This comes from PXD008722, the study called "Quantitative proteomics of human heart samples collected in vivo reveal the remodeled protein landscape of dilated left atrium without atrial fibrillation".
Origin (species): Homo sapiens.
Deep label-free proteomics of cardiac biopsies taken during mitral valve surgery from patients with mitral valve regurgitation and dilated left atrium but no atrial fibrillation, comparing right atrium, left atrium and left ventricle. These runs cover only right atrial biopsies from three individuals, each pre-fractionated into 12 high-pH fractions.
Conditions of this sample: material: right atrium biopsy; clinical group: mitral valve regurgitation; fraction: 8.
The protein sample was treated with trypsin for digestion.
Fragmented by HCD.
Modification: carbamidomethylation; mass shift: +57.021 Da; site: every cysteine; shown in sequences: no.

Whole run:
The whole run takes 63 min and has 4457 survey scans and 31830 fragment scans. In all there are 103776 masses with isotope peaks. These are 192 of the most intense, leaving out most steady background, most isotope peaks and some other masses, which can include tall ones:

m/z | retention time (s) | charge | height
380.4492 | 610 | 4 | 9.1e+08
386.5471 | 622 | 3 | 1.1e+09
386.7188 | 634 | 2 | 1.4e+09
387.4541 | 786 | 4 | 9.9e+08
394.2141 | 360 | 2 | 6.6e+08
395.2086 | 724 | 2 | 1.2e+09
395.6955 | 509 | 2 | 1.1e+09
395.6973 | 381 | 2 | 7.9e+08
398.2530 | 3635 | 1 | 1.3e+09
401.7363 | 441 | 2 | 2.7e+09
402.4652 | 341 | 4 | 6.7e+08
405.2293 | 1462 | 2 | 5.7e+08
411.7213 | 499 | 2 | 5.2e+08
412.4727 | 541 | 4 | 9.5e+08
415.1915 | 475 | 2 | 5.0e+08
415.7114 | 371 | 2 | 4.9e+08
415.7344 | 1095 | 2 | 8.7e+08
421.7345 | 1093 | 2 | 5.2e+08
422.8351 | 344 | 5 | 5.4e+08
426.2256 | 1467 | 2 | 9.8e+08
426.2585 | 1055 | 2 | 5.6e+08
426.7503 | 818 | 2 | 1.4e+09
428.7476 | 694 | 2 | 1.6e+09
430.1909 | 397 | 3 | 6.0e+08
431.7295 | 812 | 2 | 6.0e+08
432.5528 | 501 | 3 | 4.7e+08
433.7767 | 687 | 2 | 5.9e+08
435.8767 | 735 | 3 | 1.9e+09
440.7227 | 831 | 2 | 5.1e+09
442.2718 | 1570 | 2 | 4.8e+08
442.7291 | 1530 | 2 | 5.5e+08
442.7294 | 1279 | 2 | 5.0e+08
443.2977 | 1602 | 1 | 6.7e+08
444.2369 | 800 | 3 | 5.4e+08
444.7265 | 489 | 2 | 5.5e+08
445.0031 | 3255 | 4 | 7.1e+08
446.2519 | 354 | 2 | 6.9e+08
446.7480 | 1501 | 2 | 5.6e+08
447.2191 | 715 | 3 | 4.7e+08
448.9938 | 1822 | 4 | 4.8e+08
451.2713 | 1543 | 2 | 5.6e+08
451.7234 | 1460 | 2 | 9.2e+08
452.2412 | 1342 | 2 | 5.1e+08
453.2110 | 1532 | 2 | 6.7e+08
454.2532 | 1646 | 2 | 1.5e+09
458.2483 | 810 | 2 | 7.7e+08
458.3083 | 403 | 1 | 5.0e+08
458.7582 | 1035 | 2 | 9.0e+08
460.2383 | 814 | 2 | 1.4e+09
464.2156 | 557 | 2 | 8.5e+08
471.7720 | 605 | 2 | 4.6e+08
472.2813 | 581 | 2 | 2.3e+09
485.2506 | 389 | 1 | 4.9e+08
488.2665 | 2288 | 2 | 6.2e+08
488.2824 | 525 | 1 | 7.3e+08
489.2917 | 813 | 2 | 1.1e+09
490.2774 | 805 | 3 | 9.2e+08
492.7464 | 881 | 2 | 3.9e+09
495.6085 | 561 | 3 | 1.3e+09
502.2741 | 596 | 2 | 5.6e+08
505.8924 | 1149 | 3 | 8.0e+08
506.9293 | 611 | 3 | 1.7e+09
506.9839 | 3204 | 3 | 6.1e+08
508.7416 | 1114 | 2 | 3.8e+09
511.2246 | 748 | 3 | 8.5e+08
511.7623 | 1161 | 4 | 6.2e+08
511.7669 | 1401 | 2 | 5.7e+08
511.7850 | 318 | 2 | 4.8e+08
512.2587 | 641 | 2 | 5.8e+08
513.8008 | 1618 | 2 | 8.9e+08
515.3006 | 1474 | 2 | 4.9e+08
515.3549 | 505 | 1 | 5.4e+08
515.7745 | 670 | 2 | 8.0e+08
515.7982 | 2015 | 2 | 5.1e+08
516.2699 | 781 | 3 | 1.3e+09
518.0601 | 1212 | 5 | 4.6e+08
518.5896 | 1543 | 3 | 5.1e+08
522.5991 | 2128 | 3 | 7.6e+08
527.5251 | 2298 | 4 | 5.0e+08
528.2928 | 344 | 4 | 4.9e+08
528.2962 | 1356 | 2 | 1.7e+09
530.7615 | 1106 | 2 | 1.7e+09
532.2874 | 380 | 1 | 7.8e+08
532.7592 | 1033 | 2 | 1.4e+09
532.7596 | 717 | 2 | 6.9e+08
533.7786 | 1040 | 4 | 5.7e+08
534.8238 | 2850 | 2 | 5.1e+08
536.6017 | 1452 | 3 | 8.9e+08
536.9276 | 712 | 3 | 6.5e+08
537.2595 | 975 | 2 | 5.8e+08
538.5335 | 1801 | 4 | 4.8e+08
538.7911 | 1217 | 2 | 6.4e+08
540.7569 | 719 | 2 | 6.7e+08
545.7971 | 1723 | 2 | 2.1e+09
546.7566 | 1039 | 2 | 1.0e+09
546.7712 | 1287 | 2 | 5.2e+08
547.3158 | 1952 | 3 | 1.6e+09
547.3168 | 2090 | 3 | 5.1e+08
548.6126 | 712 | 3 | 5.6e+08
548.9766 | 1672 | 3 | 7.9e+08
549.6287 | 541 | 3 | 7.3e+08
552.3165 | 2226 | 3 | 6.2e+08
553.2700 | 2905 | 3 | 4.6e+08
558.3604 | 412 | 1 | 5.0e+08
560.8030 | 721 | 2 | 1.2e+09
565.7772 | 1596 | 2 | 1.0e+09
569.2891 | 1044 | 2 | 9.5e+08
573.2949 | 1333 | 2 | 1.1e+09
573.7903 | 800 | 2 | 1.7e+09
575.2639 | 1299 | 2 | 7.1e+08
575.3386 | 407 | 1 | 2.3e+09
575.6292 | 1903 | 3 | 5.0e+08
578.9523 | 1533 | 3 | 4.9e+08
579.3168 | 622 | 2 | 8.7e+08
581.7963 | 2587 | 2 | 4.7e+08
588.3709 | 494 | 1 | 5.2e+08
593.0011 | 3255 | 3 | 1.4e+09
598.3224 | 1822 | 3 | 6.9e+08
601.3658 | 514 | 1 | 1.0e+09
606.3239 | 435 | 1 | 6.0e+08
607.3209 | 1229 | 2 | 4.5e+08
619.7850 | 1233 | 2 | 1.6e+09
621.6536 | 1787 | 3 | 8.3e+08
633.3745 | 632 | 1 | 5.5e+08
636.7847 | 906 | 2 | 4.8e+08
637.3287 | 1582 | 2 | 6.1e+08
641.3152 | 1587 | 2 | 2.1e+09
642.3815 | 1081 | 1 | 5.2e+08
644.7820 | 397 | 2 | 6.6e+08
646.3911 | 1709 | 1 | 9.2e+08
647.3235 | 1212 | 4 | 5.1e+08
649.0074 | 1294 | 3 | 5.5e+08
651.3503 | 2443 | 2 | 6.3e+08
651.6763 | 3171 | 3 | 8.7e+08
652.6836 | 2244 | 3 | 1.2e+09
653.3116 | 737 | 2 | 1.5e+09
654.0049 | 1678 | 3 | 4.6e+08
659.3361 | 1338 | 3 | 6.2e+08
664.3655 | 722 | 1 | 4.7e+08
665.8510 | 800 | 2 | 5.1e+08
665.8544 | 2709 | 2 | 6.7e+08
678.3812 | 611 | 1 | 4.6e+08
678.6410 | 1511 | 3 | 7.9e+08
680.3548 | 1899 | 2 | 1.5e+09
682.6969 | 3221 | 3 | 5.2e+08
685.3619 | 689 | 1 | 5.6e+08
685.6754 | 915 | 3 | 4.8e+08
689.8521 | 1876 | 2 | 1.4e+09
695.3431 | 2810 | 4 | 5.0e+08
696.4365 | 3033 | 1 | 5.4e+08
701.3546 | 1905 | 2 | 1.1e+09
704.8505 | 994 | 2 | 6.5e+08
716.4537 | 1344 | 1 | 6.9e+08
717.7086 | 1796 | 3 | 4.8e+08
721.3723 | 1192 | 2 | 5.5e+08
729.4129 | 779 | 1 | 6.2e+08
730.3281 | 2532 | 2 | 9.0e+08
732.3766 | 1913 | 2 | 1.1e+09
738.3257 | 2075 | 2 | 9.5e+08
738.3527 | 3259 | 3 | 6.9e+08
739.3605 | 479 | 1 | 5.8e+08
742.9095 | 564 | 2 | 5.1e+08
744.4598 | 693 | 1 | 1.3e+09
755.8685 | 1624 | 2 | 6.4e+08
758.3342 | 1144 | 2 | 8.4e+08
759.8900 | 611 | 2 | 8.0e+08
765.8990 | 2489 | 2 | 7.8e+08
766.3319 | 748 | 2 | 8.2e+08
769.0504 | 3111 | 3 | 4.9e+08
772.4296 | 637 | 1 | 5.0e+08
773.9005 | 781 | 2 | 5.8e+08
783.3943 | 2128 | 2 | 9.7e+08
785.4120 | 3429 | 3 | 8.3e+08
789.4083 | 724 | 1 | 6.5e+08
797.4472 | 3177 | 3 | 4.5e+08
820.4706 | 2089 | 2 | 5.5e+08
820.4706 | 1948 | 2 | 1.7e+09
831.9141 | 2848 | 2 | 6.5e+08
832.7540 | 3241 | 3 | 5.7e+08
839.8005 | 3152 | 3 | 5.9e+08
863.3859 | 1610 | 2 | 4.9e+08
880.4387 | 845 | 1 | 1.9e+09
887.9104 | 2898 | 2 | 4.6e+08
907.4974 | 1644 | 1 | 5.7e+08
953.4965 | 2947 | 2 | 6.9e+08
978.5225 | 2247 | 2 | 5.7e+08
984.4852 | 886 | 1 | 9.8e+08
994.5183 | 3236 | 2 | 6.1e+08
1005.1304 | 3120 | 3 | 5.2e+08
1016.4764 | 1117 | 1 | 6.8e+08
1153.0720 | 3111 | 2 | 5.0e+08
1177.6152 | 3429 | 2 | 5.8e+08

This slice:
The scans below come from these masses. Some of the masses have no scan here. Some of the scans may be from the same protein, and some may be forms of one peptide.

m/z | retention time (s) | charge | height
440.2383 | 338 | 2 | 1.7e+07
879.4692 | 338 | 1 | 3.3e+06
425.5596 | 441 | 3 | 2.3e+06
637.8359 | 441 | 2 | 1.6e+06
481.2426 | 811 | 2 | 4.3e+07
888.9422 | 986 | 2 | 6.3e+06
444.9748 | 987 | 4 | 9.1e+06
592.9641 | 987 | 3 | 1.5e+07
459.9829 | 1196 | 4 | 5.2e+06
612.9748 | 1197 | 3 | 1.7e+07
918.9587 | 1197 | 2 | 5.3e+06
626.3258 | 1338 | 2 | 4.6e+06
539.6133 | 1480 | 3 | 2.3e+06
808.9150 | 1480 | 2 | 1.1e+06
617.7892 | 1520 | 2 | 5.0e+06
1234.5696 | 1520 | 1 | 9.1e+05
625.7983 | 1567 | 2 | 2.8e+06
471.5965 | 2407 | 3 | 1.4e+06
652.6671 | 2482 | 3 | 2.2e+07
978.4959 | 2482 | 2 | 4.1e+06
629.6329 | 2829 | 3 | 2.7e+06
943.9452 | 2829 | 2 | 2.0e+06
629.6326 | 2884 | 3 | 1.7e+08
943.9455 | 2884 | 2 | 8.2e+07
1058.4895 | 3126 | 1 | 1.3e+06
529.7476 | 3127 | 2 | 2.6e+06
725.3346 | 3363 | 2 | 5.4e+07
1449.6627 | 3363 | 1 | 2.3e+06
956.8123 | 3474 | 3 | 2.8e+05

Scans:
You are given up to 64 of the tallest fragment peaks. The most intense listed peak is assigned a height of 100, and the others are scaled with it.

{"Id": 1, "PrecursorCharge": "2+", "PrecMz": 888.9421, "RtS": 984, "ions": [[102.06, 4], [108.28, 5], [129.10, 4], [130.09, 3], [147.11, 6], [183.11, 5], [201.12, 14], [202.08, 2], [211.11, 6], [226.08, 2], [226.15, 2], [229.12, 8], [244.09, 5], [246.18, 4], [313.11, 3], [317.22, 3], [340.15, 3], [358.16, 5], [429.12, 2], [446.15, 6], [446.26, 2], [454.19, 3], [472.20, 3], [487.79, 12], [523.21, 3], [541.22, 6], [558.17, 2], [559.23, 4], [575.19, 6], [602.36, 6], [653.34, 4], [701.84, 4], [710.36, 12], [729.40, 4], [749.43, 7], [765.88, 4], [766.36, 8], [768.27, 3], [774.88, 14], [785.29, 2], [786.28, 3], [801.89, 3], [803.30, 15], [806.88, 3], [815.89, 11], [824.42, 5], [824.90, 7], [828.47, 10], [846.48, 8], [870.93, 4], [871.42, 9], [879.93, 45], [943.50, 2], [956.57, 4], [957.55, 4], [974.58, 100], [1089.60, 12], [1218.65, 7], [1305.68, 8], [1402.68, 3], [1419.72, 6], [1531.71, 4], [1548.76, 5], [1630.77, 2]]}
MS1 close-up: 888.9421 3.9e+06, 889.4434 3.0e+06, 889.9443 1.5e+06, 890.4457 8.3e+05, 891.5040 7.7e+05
Peak identities:
a1 102.06
y1-H2O 129.10
y1-NH3 130.09
y1 147.11
a2 201.12
internal NS 202.08
b2-H2O 211.11
internal EN-H2O 226.08
internal PK 226.15
b2 229.12
internal EN 244.09
y2 246.18
y3 317.22
b3-H2O 340.15
b3 358.16
internal NSED 446.15
y4 446.26
b4-H2O 454.19
b4 472.20
y8^2+ 487.79
b5-H2O 541.22
b5 559.23
y5 602.36
y11^2+ 653.34
y12^2+ 710.36
internal PKFREA 729.40
y6 749.43
y13-H2O^2+ 765.88
b13^2+ 766.36
y13^2+ 774.88
b7-H2O 785.29
b7-NH3 786.28
b7 803.30
b14-H2O^2+ 806.88
b14^2+ 815.89
y14^2+ 824.42
parent-H2O^2+ 879.93
y8-H2O 956.57
y8-NH3 957.55
y8 974.58
y9 1089.60
y10 1218.65
y11 1305.68
y12-NH3 1402.68
y12 1419.72
y13 1548.76
b14 1630.77
Ranked matches:
* EVENSEDPKFREAVK [0.99]

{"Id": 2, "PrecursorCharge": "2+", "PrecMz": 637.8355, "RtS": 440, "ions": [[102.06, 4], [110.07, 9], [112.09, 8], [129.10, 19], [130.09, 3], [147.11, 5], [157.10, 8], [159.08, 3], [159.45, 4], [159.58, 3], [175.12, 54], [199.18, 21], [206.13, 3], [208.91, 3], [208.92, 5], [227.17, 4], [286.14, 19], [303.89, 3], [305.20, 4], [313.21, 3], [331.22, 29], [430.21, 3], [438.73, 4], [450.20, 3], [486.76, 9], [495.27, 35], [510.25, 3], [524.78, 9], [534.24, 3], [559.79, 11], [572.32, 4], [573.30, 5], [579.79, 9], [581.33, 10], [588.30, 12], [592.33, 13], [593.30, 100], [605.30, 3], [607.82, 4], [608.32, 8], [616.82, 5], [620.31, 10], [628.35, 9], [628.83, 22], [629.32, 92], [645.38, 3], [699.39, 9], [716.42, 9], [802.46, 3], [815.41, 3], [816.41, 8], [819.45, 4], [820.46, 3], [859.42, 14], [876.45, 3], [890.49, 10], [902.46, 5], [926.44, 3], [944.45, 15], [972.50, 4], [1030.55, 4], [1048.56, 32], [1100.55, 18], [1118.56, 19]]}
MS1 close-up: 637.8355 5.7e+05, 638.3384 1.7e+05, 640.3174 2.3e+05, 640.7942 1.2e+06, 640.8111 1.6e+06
Peak identities:
imm(E) 102.06
imm(R-NH3) 112.09
a2 129.10
b2 157.10
y1 175.12
b3 286.14
y2-H2O 313.21
y2 331.22
y7-NH3^2+ 430.21
y7^2+ 438.73
y8-NH3^2+ 486.76
y8^2+ 495.27
y9^2+ 559.79
y10-NH3^2+ 579.79
y10^2+ 588.30
y5-NH3 628.35
parent-H2O^2+ 628.83
parent-NH3^2+ 629.32
y5 645.38
y6-NH3 699.39
y6 716.42
b8 815.41
y7-NH3 859.42
y7 876.45
b9-H2O 926.44
b9 944.45
y8-NH3 972.50
b10 1100.55
Ranked matches:
* VGELCAGKERR [0.99]

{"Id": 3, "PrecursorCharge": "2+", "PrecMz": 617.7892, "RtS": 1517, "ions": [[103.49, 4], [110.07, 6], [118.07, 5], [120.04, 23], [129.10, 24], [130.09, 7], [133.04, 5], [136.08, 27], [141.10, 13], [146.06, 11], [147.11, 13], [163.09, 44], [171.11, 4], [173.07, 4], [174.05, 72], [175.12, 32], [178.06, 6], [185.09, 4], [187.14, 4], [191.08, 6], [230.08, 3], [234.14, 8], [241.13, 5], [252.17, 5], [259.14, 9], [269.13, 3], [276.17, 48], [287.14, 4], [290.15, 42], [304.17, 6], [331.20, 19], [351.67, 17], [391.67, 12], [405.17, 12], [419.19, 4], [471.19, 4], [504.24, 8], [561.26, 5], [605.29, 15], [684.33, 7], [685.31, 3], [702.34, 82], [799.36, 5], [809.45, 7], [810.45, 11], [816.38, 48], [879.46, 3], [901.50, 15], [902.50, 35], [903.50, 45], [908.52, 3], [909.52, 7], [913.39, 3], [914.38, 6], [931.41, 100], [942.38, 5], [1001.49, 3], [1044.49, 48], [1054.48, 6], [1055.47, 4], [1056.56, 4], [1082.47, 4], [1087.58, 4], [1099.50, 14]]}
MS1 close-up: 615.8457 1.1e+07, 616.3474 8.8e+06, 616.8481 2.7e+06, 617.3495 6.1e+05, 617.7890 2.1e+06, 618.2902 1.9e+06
Peak identities:
a1 163.09
y1 175.12
internal DN 230.08
a2 276.17
y2 290.15
b2 304.17
y6^2+ 351.67
y3 405.17
b3 419.19
y4 504.24
y5 605.29
y6-H2O 684.33
y6-NH3 685.31
y6 702.34
y7-NH3 799.36
y7 816.38
y8-H2O 913.39
y8-NH3 914.38
y8 931.41
y9 1044.49
Ranked matches:
* W[Trp->Kynurenin]IDNPTVDDR [0.90]

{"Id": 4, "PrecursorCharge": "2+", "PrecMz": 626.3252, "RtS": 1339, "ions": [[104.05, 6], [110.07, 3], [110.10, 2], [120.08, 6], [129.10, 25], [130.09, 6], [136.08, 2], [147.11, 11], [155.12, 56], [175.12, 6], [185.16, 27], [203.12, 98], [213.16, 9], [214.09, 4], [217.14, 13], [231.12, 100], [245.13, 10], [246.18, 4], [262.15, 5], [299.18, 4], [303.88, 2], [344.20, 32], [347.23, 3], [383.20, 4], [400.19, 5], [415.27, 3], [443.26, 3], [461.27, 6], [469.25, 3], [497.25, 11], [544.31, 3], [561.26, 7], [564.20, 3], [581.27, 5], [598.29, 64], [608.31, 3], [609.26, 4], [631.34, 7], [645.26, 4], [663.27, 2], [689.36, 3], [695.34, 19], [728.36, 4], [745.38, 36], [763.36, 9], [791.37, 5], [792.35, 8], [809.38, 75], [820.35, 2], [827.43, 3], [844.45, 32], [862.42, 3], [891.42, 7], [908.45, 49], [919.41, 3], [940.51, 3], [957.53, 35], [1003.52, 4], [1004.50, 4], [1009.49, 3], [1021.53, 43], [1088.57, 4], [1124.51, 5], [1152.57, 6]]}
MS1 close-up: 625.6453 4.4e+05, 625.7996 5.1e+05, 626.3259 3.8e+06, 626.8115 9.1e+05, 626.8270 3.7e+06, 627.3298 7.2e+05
Peak identities:
imm(M) 104.05
y1-H2O 129.10
y1-NH3 130.09
y1 147.11
internal LV-CO 185.16
a2 203.12
internal LV 213.16
internal ML-CO 217.14
b2 231.12
internal ML 245.13
y2 246.18
b3 344.20
y3 347.23
y4-H2O 443.26
y4 461.27
y5-CH4SO 544.31
y5 608.31
y6-CH4SO 631.34
y6 695.34
y7-CH4SO 745.38
y7-NH3 792.35
y7 809.38
y8-CH4SO 844.45
y8-NH3 891.42
y8 908.45
y9-CH4SO 957.53
y9-H2O 1003.52
y9-NH3 1004.50
y9 1021.53
y10-CH4SO 1088.57
y10 1152.57
Ranked matches:
* VMLVNSM[Oxidation]NTVK [0.99]

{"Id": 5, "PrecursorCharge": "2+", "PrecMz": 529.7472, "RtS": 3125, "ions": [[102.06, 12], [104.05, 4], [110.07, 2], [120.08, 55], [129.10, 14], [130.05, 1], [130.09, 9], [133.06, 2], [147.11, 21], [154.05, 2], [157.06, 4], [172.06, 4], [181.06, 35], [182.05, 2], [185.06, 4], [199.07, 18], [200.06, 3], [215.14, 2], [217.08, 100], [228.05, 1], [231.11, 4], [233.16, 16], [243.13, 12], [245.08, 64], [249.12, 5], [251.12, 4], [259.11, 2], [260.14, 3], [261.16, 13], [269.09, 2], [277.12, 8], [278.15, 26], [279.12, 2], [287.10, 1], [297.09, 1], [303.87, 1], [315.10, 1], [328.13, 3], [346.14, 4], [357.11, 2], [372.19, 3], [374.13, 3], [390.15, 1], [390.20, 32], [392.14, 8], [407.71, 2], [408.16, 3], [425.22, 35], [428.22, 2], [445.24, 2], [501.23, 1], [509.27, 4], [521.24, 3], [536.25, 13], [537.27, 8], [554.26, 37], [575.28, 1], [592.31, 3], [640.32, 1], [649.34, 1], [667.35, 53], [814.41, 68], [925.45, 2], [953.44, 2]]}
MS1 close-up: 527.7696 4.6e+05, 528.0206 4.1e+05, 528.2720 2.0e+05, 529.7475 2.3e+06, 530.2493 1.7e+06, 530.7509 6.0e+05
Peak identities:
imm(E) 102.06
imm(M) 104.05
imm(F) 120.08
y1-H2O 129.10
y1-NH3 130.09
y1 147.11
internal LE-CO 215.14
a2 217.08
internal FL-CO 233.16
internal LE 243.13
b2 245.08
internal EF-CO 249.12
internal FM-CO 251.12
internal EF-H2O 259.11
y2-H2O 260.14
internal FL 261.16
internal EF 277.12
y2 278.15
internal FM 279.12
internal EFL-H2O 372.19
b3-H2O 374.13
internal EFM-H2O 390.15
internal EFL 390.20
b3 392.14
y6^2+ 407.71
internal EFM 408.16
y3 425.22
internal LEFM 521.24
y4-H2O 536.25
internal FLEF 537.27
y4 554.26
y5-H2O 649.34
y5 667.35
y6 814.41
y7-H2O 925.45
Ranked matches:
* DEFLEFMK [0.99]

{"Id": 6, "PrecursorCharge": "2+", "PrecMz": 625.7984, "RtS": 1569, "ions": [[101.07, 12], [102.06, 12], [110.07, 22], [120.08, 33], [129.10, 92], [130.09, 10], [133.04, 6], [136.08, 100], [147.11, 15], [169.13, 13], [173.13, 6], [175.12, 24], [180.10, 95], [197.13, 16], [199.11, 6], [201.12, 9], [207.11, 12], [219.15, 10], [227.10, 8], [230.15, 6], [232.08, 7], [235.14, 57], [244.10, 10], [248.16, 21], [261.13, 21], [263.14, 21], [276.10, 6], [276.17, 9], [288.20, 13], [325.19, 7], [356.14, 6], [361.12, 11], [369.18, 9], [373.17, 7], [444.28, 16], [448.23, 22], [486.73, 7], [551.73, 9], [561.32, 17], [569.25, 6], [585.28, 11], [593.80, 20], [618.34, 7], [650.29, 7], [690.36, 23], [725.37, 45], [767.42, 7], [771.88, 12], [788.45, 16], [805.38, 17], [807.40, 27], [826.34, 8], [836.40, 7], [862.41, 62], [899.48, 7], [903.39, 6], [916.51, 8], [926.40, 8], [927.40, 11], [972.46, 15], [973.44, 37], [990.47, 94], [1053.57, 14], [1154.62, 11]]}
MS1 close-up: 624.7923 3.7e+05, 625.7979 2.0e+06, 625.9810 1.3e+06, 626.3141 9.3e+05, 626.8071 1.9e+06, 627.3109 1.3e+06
Peak identities:
imm(Q) 101.07
imm(E) 102.06
imm(C(cam)) 133.04
y1 175.12
b2-CH4SO 197.13
b2 261.13
y2 288.20
b3-CH4SO 325.19
y3 448.23
y8-H2O^2+ 486.73
y4 561.32
y9^2+ 569.25
parent-CH4SO^2+ 593.80
y5 690.36
y6 805.38
y7 862.41
y8-H2O 972.46
y8-NH3 973.44
y8 990.47
Ranked matches:
* LM[Oxidation]QGDEICLR [0.99]
Probable second peptide in the scan: VYACEVTHQGLSSPVTK/3 at m/z 625.98, with y1 147.11, y2 248.16, b2 263.14, y4 444.28, y6 618.34, y8 788.45, y9 916.51, y10 1053.57, y11 1154.62

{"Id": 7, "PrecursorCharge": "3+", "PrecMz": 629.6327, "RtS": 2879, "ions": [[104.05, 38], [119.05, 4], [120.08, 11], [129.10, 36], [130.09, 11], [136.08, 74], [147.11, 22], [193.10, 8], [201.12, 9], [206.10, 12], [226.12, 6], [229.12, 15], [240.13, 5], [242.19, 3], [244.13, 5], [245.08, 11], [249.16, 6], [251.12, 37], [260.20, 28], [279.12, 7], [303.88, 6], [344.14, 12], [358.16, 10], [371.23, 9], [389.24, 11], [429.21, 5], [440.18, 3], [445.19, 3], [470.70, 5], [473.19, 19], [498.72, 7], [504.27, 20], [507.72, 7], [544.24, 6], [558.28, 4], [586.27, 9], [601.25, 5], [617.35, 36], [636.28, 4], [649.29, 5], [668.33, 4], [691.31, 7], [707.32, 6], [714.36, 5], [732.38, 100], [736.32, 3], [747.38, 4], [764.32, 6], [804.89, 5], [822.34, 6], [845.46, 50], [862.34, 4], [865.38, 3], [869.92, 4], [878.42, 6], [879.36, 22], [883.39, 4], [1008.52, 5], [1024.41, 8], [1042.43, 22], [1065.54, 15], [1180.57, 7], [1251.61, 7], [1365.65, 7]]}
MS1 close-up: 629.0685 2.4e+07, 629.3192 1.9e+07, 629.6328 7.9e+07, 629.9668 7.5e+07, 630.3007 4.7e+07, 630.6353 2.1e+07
Peak identities:
imm(M) 104.05
imm(F) 120.08
y1-H2O 129.10
y1-NH3 130.09
imm(Y) 136.08
y1 147.11
internal ID-CO 201.12
internal ID 229.12
y2-H2O 242.19
internal DK 244.13
internal DE 245.08
a2 251.12
y2 260.20
b2 279.12
internal DLD 344.14
internal LDE 358.16
y3-H2O 371.23
y3 389.24
internal DKNA 429.21
b8^2+ 440.18
internal DLDE 473.19
y4 504.27
y5 617.35
b5 636.28
b6 707.32
y6-H2O 714.36
y6 732.38
y13^2+ 747.38
y14^2+ 804.89
b7 822.34
y7 845.46
b8-NH3 862.34
y15-NH3^2+ 869.92
y15^2+ 878.42
b8 879.36
y8 1008.52
b9-H2O 1024.41
b9 1042.43
y9 1065.54
y10 1180.57
y11 1251.61
y12 1365.65
Ranked matches:
* MFDKNADGYIDLDELK [0.99]

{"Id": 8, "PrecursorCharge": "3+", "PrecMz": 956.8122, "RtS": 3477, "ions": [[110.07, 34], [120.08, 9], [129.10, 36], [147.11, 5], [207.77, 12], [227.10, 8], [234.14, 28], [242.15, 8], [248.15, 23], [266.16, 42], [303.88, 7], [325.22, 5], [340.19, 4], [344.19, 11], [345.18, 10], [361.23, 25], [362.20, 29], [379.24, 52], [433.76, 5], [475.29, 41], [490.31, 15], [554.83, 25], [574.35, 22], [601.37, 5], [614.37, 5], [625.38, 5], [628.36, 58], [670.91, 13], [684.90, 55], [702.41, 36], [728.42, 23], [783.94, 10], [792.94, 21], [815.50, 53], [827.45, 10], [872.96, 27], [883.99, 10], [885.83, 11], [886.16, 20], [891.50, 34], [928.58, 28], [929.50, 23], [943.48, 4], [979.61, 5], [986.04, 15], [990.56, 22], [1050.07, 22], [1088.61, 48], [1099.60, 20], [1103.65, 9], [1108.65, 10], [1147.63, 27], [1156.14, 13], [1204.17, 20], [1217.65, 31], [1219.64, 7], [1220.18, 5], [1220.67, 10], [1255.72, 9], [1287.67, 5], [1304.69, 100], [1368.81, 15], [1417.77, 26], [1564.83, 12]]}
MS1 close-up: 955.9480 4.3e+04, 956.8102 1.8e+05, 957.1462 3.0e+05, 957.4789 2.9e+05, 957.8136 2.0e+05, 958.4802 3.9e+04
Peak identities: no ion series assigned
Ranked matches: unassigned

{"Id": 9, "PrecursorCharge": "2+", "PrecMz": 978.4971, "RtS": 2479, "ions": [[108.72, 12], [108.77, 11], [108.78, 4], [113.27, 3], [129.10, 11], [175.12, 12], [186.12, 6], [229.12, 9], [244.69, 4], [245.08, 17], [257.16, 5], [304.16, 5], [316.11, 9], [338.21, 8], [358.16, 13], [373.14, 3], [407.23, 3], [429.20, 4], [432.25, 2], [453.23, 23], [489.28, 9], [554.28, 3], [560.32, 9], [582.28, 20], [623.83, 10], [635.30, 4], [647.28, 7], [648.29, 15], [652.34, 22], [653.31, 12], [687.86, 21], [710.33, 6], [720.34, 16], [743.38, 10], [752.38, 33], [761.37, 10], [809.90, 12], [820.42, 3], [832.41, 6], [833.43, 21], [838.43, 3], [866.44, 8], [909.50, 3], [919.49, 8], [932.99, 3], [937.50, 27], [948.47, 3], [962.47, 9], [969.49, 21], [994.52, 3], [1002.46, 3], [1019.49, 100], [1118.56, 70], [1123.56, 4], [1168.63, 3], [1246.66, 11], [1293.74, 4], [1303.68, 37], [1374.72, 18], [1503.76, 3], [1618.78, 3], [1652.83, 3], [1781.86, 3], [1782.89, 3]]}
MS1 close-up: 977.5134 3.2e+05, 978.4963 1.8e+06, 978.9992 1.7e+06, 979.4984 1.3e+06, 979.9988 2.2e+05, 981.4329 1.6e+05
Peak identities:
y1 175.12
internal GK 186.12
internal LD 229.12
internal DE 245.08
internal AGK 257.16
y2 304.16
internal DEA 316.11
b3 338.21
internal LDE 358.16
internal DEAG 373.14
internal LDEA 429.20
y3 432.25
b4 453.23
y4 489.28
a5 554.28
y5 560.32
b5 582.28
y11^2+ 623.83
b6-H2O 635.30
y12^2+ 652.34
b6 653.31
y13^2+ 687.86
b7 710.33
y6 720.34
y14-H2O^2+ 743.38
y14^2+ 752.38
y15^2+ 809.90
b8-H2O 820.42
y7 833.43
b8 838.43
y16^2+ 866.44
a9 909.50
b9-H2O 919.49
b9 937.50
y8 962.47
parent-H2O^2+ 969.49
b10 994.52
y9-NH3 1002.46
y9 1019.49
y10 1118.56
b11 1123.56
y11 1246.66
y12 1303.68
y13 1374.72
y14 1503.76
y15 1618.78
b16 1652.83
b17 1781.86
Ranked matches:
* [Gln->pyro-Glu]-QILDEAGKVGELCAGKER [0.99]

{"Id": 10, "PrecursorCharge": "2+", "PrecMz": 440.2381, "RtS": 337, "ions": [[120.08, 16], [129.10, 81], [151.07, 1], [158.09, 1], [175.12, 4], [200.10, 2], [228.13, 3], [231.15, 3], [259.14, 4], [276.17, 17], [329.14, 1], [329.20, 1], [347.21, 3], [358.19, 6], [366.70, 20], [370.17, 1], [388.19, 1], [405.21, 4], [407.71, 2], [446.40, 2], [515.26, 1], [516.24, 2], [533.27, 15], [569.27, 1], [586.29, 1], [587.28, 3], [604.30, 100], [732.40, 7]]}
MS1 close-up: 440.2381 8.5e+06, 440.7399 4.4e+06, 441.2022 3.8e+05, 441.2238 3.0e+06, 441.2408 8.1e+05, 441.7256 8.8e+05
Peak identities:
imm(F) 120.08
y1-NH3 158.09
y1 175.12
internal AQ 200.10
b2-NH3 259.14
b2 276.17
internal AQE 329.14
b3-H2O 329.20
b3 347.21
y6-NH3^2+ 358.19
y6^2+ 366.70
y3-NH3 388.19
y3 405.21
y4-H2O 515.26
y4-NH3 516.24
y4 533.27
b5-H2O 586.29
b5-NH3 587.28
b5 604.30
y6 732.40
Ranked matches:
* FKAQETR [0.99]

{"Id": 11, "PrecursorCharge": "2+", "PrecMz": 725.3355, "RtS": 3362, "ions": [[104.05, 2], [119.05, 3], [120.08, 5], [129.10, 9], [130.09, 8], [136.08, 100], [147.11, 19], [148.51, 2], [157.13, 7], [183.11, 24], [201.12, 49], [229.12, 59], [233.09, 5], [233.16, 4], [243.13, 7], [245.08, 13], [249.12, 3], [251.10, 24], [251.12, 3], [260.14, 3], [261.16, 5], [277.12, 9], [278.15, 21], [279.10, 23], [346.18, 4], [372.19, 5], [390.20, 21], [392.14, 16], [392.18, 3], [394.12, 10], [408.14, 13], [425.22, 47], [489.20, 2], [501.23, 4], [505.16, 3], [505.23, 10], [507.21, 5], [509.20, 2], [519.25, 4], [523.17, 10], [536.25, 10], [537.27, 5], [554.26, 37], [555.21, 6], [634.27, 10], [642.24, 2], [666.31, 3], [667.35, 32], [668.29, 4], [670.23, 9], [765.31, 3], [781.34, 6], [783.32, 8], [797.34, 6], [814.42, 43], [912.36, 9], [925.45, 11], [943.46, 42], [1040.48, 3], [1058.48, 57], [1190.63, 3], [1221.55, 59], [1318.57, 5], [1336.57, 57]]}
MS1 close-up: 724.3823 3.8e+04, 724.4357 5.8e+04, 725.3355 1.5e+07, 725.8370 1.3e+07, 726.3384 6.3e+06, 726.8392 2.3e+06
Relative to scan 5, the neutral mass is about 391.18 Da heavier. The peaks in common include scan 5's y1, y2, y3, y4, y5 and y6. Moved by the same mass: that scan's b3 to 783.32 (b6 here).
Peak identities:
imm(M) 104.05
imm(F) 120.08
y1-H2O 129.10
y1-NH3 130.09
imm(Y) 136.08
y1 147.11
a2 201.12
b2 229.12
internal FL-CO 233.16
internal LE 243.13
internal DE 245.08
internal EF-CO 249.12
internal DY-CO 251.10
y2-H2O 260.14
internal FL 261.16
internal EF 277.12
y2 278.15
internal DY 279.10
internal EFL-H2O 372.19
internal EFL 390.20
internal DEF 392.14
b3 392.18
internal DYD 394.12
internal YDE 408.14
y3 425.22
b4-H2O 489.20
internal DEFL 505.23
b4 507.21
internal EFLE 519.25
internal DYDE 523.17
y4-H2O 536.25
internal FLEF 537.27
y4 554.26
internal YDEF 555.21
y5 667.35
b6-H2O 765.31
b6 783.32
y6 814.42
y7-H2O 925.45
y7 943.46
y8-H2O 1040.48
y8 1058.48
y9 1221.55
y10-H2O 1318.57
y10 1336.57
Ranked matches:
* IDYDEFLEFMK [0.99]

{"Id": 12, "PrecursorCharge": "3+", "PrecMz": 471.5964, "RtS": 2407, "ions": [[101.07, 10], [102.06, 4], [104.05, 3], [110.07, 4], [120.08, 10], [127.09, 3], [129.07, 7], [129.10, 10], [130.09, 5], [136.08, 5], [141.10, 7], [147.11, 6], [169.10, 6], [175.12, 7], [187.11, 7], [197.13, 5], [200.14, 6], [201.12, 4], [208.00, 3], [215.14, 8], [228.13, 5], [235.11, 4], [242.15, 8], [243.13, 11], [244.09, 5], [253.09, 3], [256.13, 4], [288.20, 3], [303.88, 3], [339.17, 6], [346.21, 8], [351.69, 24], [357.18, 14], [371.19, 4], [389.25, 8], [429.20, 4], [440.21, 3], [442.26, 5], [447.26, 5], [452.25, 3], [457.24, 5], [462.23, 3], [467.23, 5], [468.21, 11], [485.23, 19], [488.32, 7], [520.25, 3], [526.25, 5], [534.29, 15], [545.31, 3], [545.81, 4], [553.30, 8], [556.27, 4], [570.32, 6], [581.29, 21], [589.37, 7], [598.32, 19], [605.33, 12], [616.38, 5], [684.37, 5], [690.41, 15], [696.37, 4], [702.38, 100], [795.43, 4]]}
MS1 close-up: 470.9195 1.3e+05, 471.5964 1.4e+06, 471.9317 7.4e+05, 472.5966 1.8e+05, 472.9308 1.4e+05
Peak identities:
a2 101.07
b2 129.07
y1-H2O 129.10
y1-NH3 130.09
internal PA-CO 141.10
y1 147.11
internal PA 169.10
y2-H2O 200.14
y2-NH3 201.12
internal LQ[Deamidated]-CO 215.14
internal NI 228.13
b3 242.15
internal LQ[Deamidated] 243.13
internal Q[Deamidated]N 244.09
internal PAS 256.13
y4 346.21
y8^2+ 351.69
internal LQ[Deamidated]N 357.18
b4 371.19
y5 447.26
a5 457.24
b5-H2O 467.23
b5-NH3 468.21
b5 485.23
y6 534.29
a6 570.32
b6-NH3 581.29
b6 598.32
y7 605.33
y8-H2O 684.37
y8 702.38
Ranked matches:
* GALQ[Deamidated]NIIPASTGAAK [0.85]
* GALQN[Deamidated]IIPASTGAAK [0.10]
These differ only in where the modification sits.

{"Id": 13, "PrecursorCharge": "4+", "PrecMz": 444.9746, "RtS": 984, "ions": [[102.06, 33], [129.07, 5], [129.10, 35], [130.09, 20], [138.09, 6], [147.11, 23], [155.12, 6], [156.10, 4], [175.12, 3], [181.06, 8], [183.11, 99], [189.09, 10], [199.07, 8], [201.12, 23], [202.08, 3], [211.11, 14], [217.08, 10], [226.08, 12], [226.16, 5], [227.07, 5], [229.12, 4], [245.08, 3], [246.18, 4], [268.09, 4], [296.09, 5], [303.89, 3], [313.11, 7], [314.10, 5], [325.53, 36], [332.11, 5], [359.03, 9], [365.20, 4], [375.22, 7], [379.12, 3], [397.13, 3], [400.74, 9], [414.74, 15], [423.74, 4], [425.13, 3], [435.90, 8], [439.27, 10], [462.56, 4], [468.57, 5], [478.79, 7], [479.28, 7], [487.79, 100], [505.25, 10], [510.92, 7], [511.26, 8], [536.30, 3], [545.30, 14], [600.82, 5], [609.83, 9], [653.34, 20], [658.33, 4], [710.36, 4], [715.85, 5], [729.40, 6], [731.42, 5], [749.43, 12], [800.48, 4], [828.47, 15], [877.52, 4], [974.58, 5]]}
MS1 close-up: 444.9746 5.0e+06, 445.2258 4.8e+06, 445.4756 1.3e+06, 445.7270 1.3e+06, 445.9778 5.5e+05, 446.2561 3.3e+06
The same neutral mass as scan 1, at another charge and at about the same time. Shared peaks include scan 1's b2, y1, y2, y6, y8, y8^2+, y11^2+ and y12^2+.
Peak identities:
a1 102.06
y1-H2O 129.10
y1-NH3 130.09
y1 147.11
internal SE-CO 189.09
internal SE-H2O 199.07
a2 201.12
internal NS 202.08
b2-H2O 211.11
internal SE 217.08
internal PK 226.16
internal ED-H2O 227.07
b2 229.12
internal ED 245.08
y2 246.18
internal SED-H2O 314.10
y8^3+ 325.53
internal SED 332.11
y6^2+ 375.22
y11^3+ 435.90
y7^2+ 439.27
y8-H2O^2+ 478.79
y8-NH3^2+ 479.28
y8^2+ 487.79
y9-H2O^2+ 536.30
y9^2+ 545.30
y10-H2O^2+ 600.82
y10^2+ 609.83
y11^2+ 653.34
y12^2+ 710.36
internal PKFREA 729.40
y6-H2O 731.42
y6 749.43
y7 877.52
y8 974.58
Ranked matches:
* EVENSEDPKFREAVK [0.99]

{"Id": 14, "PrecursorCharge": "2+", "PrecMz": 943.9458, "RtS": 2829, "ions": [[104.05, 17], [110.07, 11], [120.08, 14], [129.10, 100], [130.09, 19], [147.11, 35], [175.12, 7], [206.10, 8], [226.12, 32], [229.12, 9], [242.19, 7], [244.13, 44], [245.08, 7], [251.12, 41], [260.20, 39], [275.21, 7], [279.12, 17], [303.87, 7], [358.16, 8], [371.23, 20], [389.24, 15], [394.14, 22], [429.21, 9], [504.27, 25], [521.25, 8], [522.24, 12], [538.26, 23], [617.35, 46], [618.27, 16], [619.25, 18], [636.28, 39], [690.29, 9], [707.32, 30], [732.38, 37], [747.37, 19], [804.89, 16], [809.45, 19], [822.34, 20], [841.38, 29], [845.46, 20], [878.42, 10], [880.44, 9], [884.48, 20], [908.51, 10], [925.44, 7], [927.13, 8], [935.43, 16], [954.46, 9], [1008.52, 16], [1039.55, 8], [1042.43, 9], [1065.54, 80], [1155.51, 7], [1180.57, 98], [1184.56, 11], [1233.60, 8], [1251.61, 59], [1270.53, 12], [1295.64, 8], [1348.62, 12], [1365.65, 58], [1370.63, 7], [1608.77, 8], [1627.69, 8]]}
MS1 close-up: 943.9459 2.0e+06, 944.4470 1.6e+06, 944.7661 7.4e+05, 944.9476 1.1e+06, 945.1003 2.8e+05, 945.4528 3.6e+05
The same neutral mass as scan 7, in a different charge state. The peaks in common include scan 7's y8, y9, y10, y11, y12, y13^2+, y14^2+ and y15^2+.
Peak identities:
imm(M) 104.05
imm(F) 120.08
y1-H2O 129.10
y1-NH3 130.09
y1 147.11
internal ID 229.12
y2-H2O 242.19
internal DK 244.13
internal DE 245.08
a2 251.12
y2 260.20
b2 279.12
internal LDE 358.16
y3-H2O 371.23
y3 389.24
b3 394.14
internal DKNA 429.21
y4 504.27
b4 522.24
y5 617.35
b5-H2O 618.27
b5-NH3 619.25
b5 636.28
b6-NH3 690.29
b6 707.32
y6 732.38
y13^2+ 747.37
y14^2+ 804.89
b7 822.34
y7 845.46
y15^2+ 878.42
parent-NH3^2+ 935.43
y8 1008.52
b9 1042.43
y9 1065.54
b10 1155.51
y10 1180.57
y11-H2O 1233.60
y11 1251.61
b11 1270.53
y12-NH3 1348.62
y12 1365.65
y14 1608.77
b14 1627.69
Ranked matches:
* MFDKNADGYIDLDELK [0.99]

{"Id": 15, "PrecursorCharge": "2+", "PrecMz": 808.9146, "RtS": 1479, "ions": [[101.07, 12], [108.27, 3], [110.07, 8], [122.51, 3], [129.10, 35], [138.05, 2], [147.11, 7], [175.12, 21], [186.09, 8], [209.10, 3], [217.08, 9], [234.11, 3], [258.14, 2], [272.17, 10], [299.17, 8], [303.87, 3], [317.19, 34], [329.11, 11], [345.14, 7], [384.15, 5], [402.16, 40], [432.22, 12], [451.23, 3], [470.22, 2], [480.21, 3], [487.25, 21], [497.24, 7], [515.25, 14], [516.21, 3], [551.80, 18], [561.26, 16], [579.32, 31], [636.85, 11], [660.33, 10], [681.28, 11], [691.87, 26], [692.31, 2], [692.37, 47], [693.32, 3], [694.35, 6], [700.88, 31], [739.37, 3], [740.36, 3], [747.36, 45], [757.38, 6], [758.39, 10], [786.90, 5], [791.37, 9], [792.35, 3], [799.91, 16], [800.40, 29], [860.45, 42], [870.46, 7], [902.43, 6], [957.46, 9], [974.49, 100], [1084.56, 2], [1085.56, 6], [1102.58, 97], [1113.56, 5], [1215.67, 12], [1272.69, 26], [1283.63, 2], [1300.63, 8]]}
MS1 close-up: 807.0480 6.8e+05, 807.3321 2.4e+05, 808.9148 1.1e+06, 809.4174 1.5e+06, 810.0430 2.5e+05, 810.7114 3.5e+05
Peak identities:
imm(Q) 101.07
y1 175.12
internal QG 186.09
b2 217.08
internal QGI 299.17
y3 317.19
b3 345.14
b4-H2O 384.15
b4 402.16
y4 432.22
a5 487.25
b5-H2O 497.24
b5 515.25
y10^2+ 551.80
y5 561.26
y12^2+ 636.85
y6 660.33
y13-H2O^2+ 691.87
y13-NH3^2+ 692.37
y13^2+ 700.88
b7-H2O 739.37
b7-NH3 740.36
y7 747.36
b7 757.38
y14^2+ 758.39
parent-H2O^2+ 799.91
parent-NH3^2+ 800.40
y8 860.45
b8 870.46
y9-NH3 957.46
y9 974.49
y10-H2O 1084.56
y10-NH3 1085.56
y10 1102.58
y11 1215.67
y12 1272.69
b12 1300.63
Ranked matches:
* TDQGIKNLSVEDAAR [0.99]

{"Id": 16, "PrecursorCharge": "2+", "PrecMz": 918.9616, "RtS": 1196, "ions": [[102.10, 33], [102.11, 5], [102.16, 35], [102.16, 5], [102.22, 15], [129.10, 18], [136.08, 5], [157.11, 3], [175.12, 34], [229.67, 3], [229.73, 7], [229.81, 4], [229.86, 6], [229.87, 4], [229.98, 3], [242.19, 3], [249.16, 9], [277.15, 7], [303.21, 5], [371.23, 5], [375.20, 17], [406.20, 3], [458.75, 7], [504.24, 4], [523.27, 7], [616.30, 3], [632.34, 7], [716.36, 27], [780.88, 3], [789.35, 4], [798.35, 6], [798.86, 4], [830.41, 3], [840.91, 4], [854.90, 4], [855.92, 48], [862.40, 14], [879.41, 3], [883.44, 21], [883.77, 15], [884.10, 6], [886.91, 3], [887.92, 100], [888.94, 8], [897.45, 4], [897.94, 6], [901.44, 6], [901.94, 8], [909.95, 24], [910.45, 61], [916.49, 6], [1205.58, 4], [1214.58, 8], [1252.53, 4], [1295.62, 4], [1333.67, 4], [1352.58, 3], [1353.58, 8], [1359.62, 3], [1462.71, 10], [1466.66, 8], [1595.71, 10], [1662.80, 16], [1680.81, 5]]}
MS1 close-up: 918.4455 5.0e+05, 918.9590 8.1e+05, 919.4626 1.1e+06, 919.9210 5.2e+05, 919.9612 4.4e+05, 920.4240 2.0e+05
Peak identities:
imm(Y) 136.08
y1-H2O 157.11
y1 175.12
a2 249.16
b2 277.15
y3 375.20
b3 406.20
y7^2+ 458.75
y4 504.24
y8^2+ 523.27
y10^2+ 616.30
y5 632.34
y12^2+ 716.36
y13^2+ 780.88
parent-H2O^2+ 909.95
parent-NH3^2+ 910.45
y7 916.49
b10 1205.58
y10-NH3 1214.58
b11 1333.67
b12 1462.71
b14 1662.80
Ranked matches:
* YLESLGEEQRKEAER [0.99]

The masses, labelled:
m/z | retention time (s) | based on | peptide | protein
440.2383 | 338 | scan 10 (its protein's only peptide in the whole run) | FKAQETR | CISD3 (rests on one peptide)
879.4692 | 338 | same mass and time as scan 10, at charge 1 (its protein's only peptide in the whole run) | FKAQETR | CISD3 (rests on one peptide)
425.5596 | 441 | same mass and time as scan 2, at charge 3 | VGELCAGKERR | VCL
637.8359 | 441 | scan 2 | VGELCAGKERR | VCL
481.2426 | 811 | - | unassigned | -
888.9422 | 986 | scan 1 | EVENSEDPKFREAVK | VCL
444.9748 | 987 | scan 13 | EVENSEDPKFREAVK | VCL
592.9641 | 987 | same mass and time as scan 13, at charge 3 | EVENSEDPKFREAVK | VCL
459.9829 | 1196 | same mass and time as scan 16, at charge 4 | YLESLGEEQRKEAER | NUCB1
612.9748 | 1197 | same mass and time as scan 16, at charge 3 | YLESLGEEQRKEAER | NUCB1
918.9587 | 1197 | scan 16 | YLESLGEEQRKEAER | NUCB1
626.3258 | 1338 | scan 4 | VMLVNSM[Oxidation]NTVK | VCL
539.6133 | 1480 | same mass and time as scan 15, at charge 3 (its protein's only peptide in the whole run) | TDQGIKNLSVEDAAR | CAT (rests on one peptide)
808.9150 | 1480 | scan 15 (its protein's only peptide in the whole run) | TDQGIKNLSVEDAAR | CAT (rests on one peptide)
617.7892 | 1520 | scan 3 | W[Trp->Kynurenin]IDNPTVDDR | VCL
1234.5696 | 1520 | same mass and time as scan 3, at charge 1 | W[Trp->Kynurenin]IDNPTVDDR | VCL
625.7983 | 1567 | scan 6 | LM[Oxidation]QGDEICLR | UPF1
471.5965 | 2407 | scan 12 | GALQ[Deamidated]NIIPASTGAAK (site uncertain) | GAPDH
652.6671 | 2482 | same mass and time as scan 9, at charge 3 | [Gln->pyro-Glu]-QILDEAGKVGELCAGKER | VCL
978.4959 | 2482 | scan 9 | [Gln->pyro-Glu]-QILDEAGKVGELCAGKER | VCL
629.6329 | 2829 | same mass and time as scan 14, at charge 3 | MFDKNADGYIDLDELK | TNNC1
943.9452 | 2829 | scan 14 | MFDKNADGYIDLDELK | TNNC1
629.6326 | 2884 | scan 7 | MFDKNADGYIDLDELK | TNNC1
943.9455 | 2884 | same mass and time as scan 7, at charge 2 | MFDKNADGYIDLDELK | TNNC1
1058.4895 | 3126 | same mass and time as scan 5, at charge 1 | DEFLEFMK | TNNC1
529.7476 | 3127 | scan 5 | DEFLEFMK | TNNC1
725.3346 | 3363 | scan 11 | IDYDEFLEFMK | TNNC1
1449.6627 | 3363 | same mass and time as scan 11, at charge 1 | IDYDEFLEFMK | TNNC1
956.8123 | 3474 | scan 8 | unassigned | -

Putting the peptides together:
- Scans 1, 2, 3, 4, 9 and 13: 5 peptides of Vinculin (VCL, P18206). These scans cover residues 189-199, 301-319, 503-512 and 770-784 of its 1134 residues.
- Scans 5, 7, 11 and 14: 3 peptides of Troponin C, slow skeletal and cardiac muscles (TNNC1, P63316). These scans cover residues 103-118 and 148-158 of its 161 residues.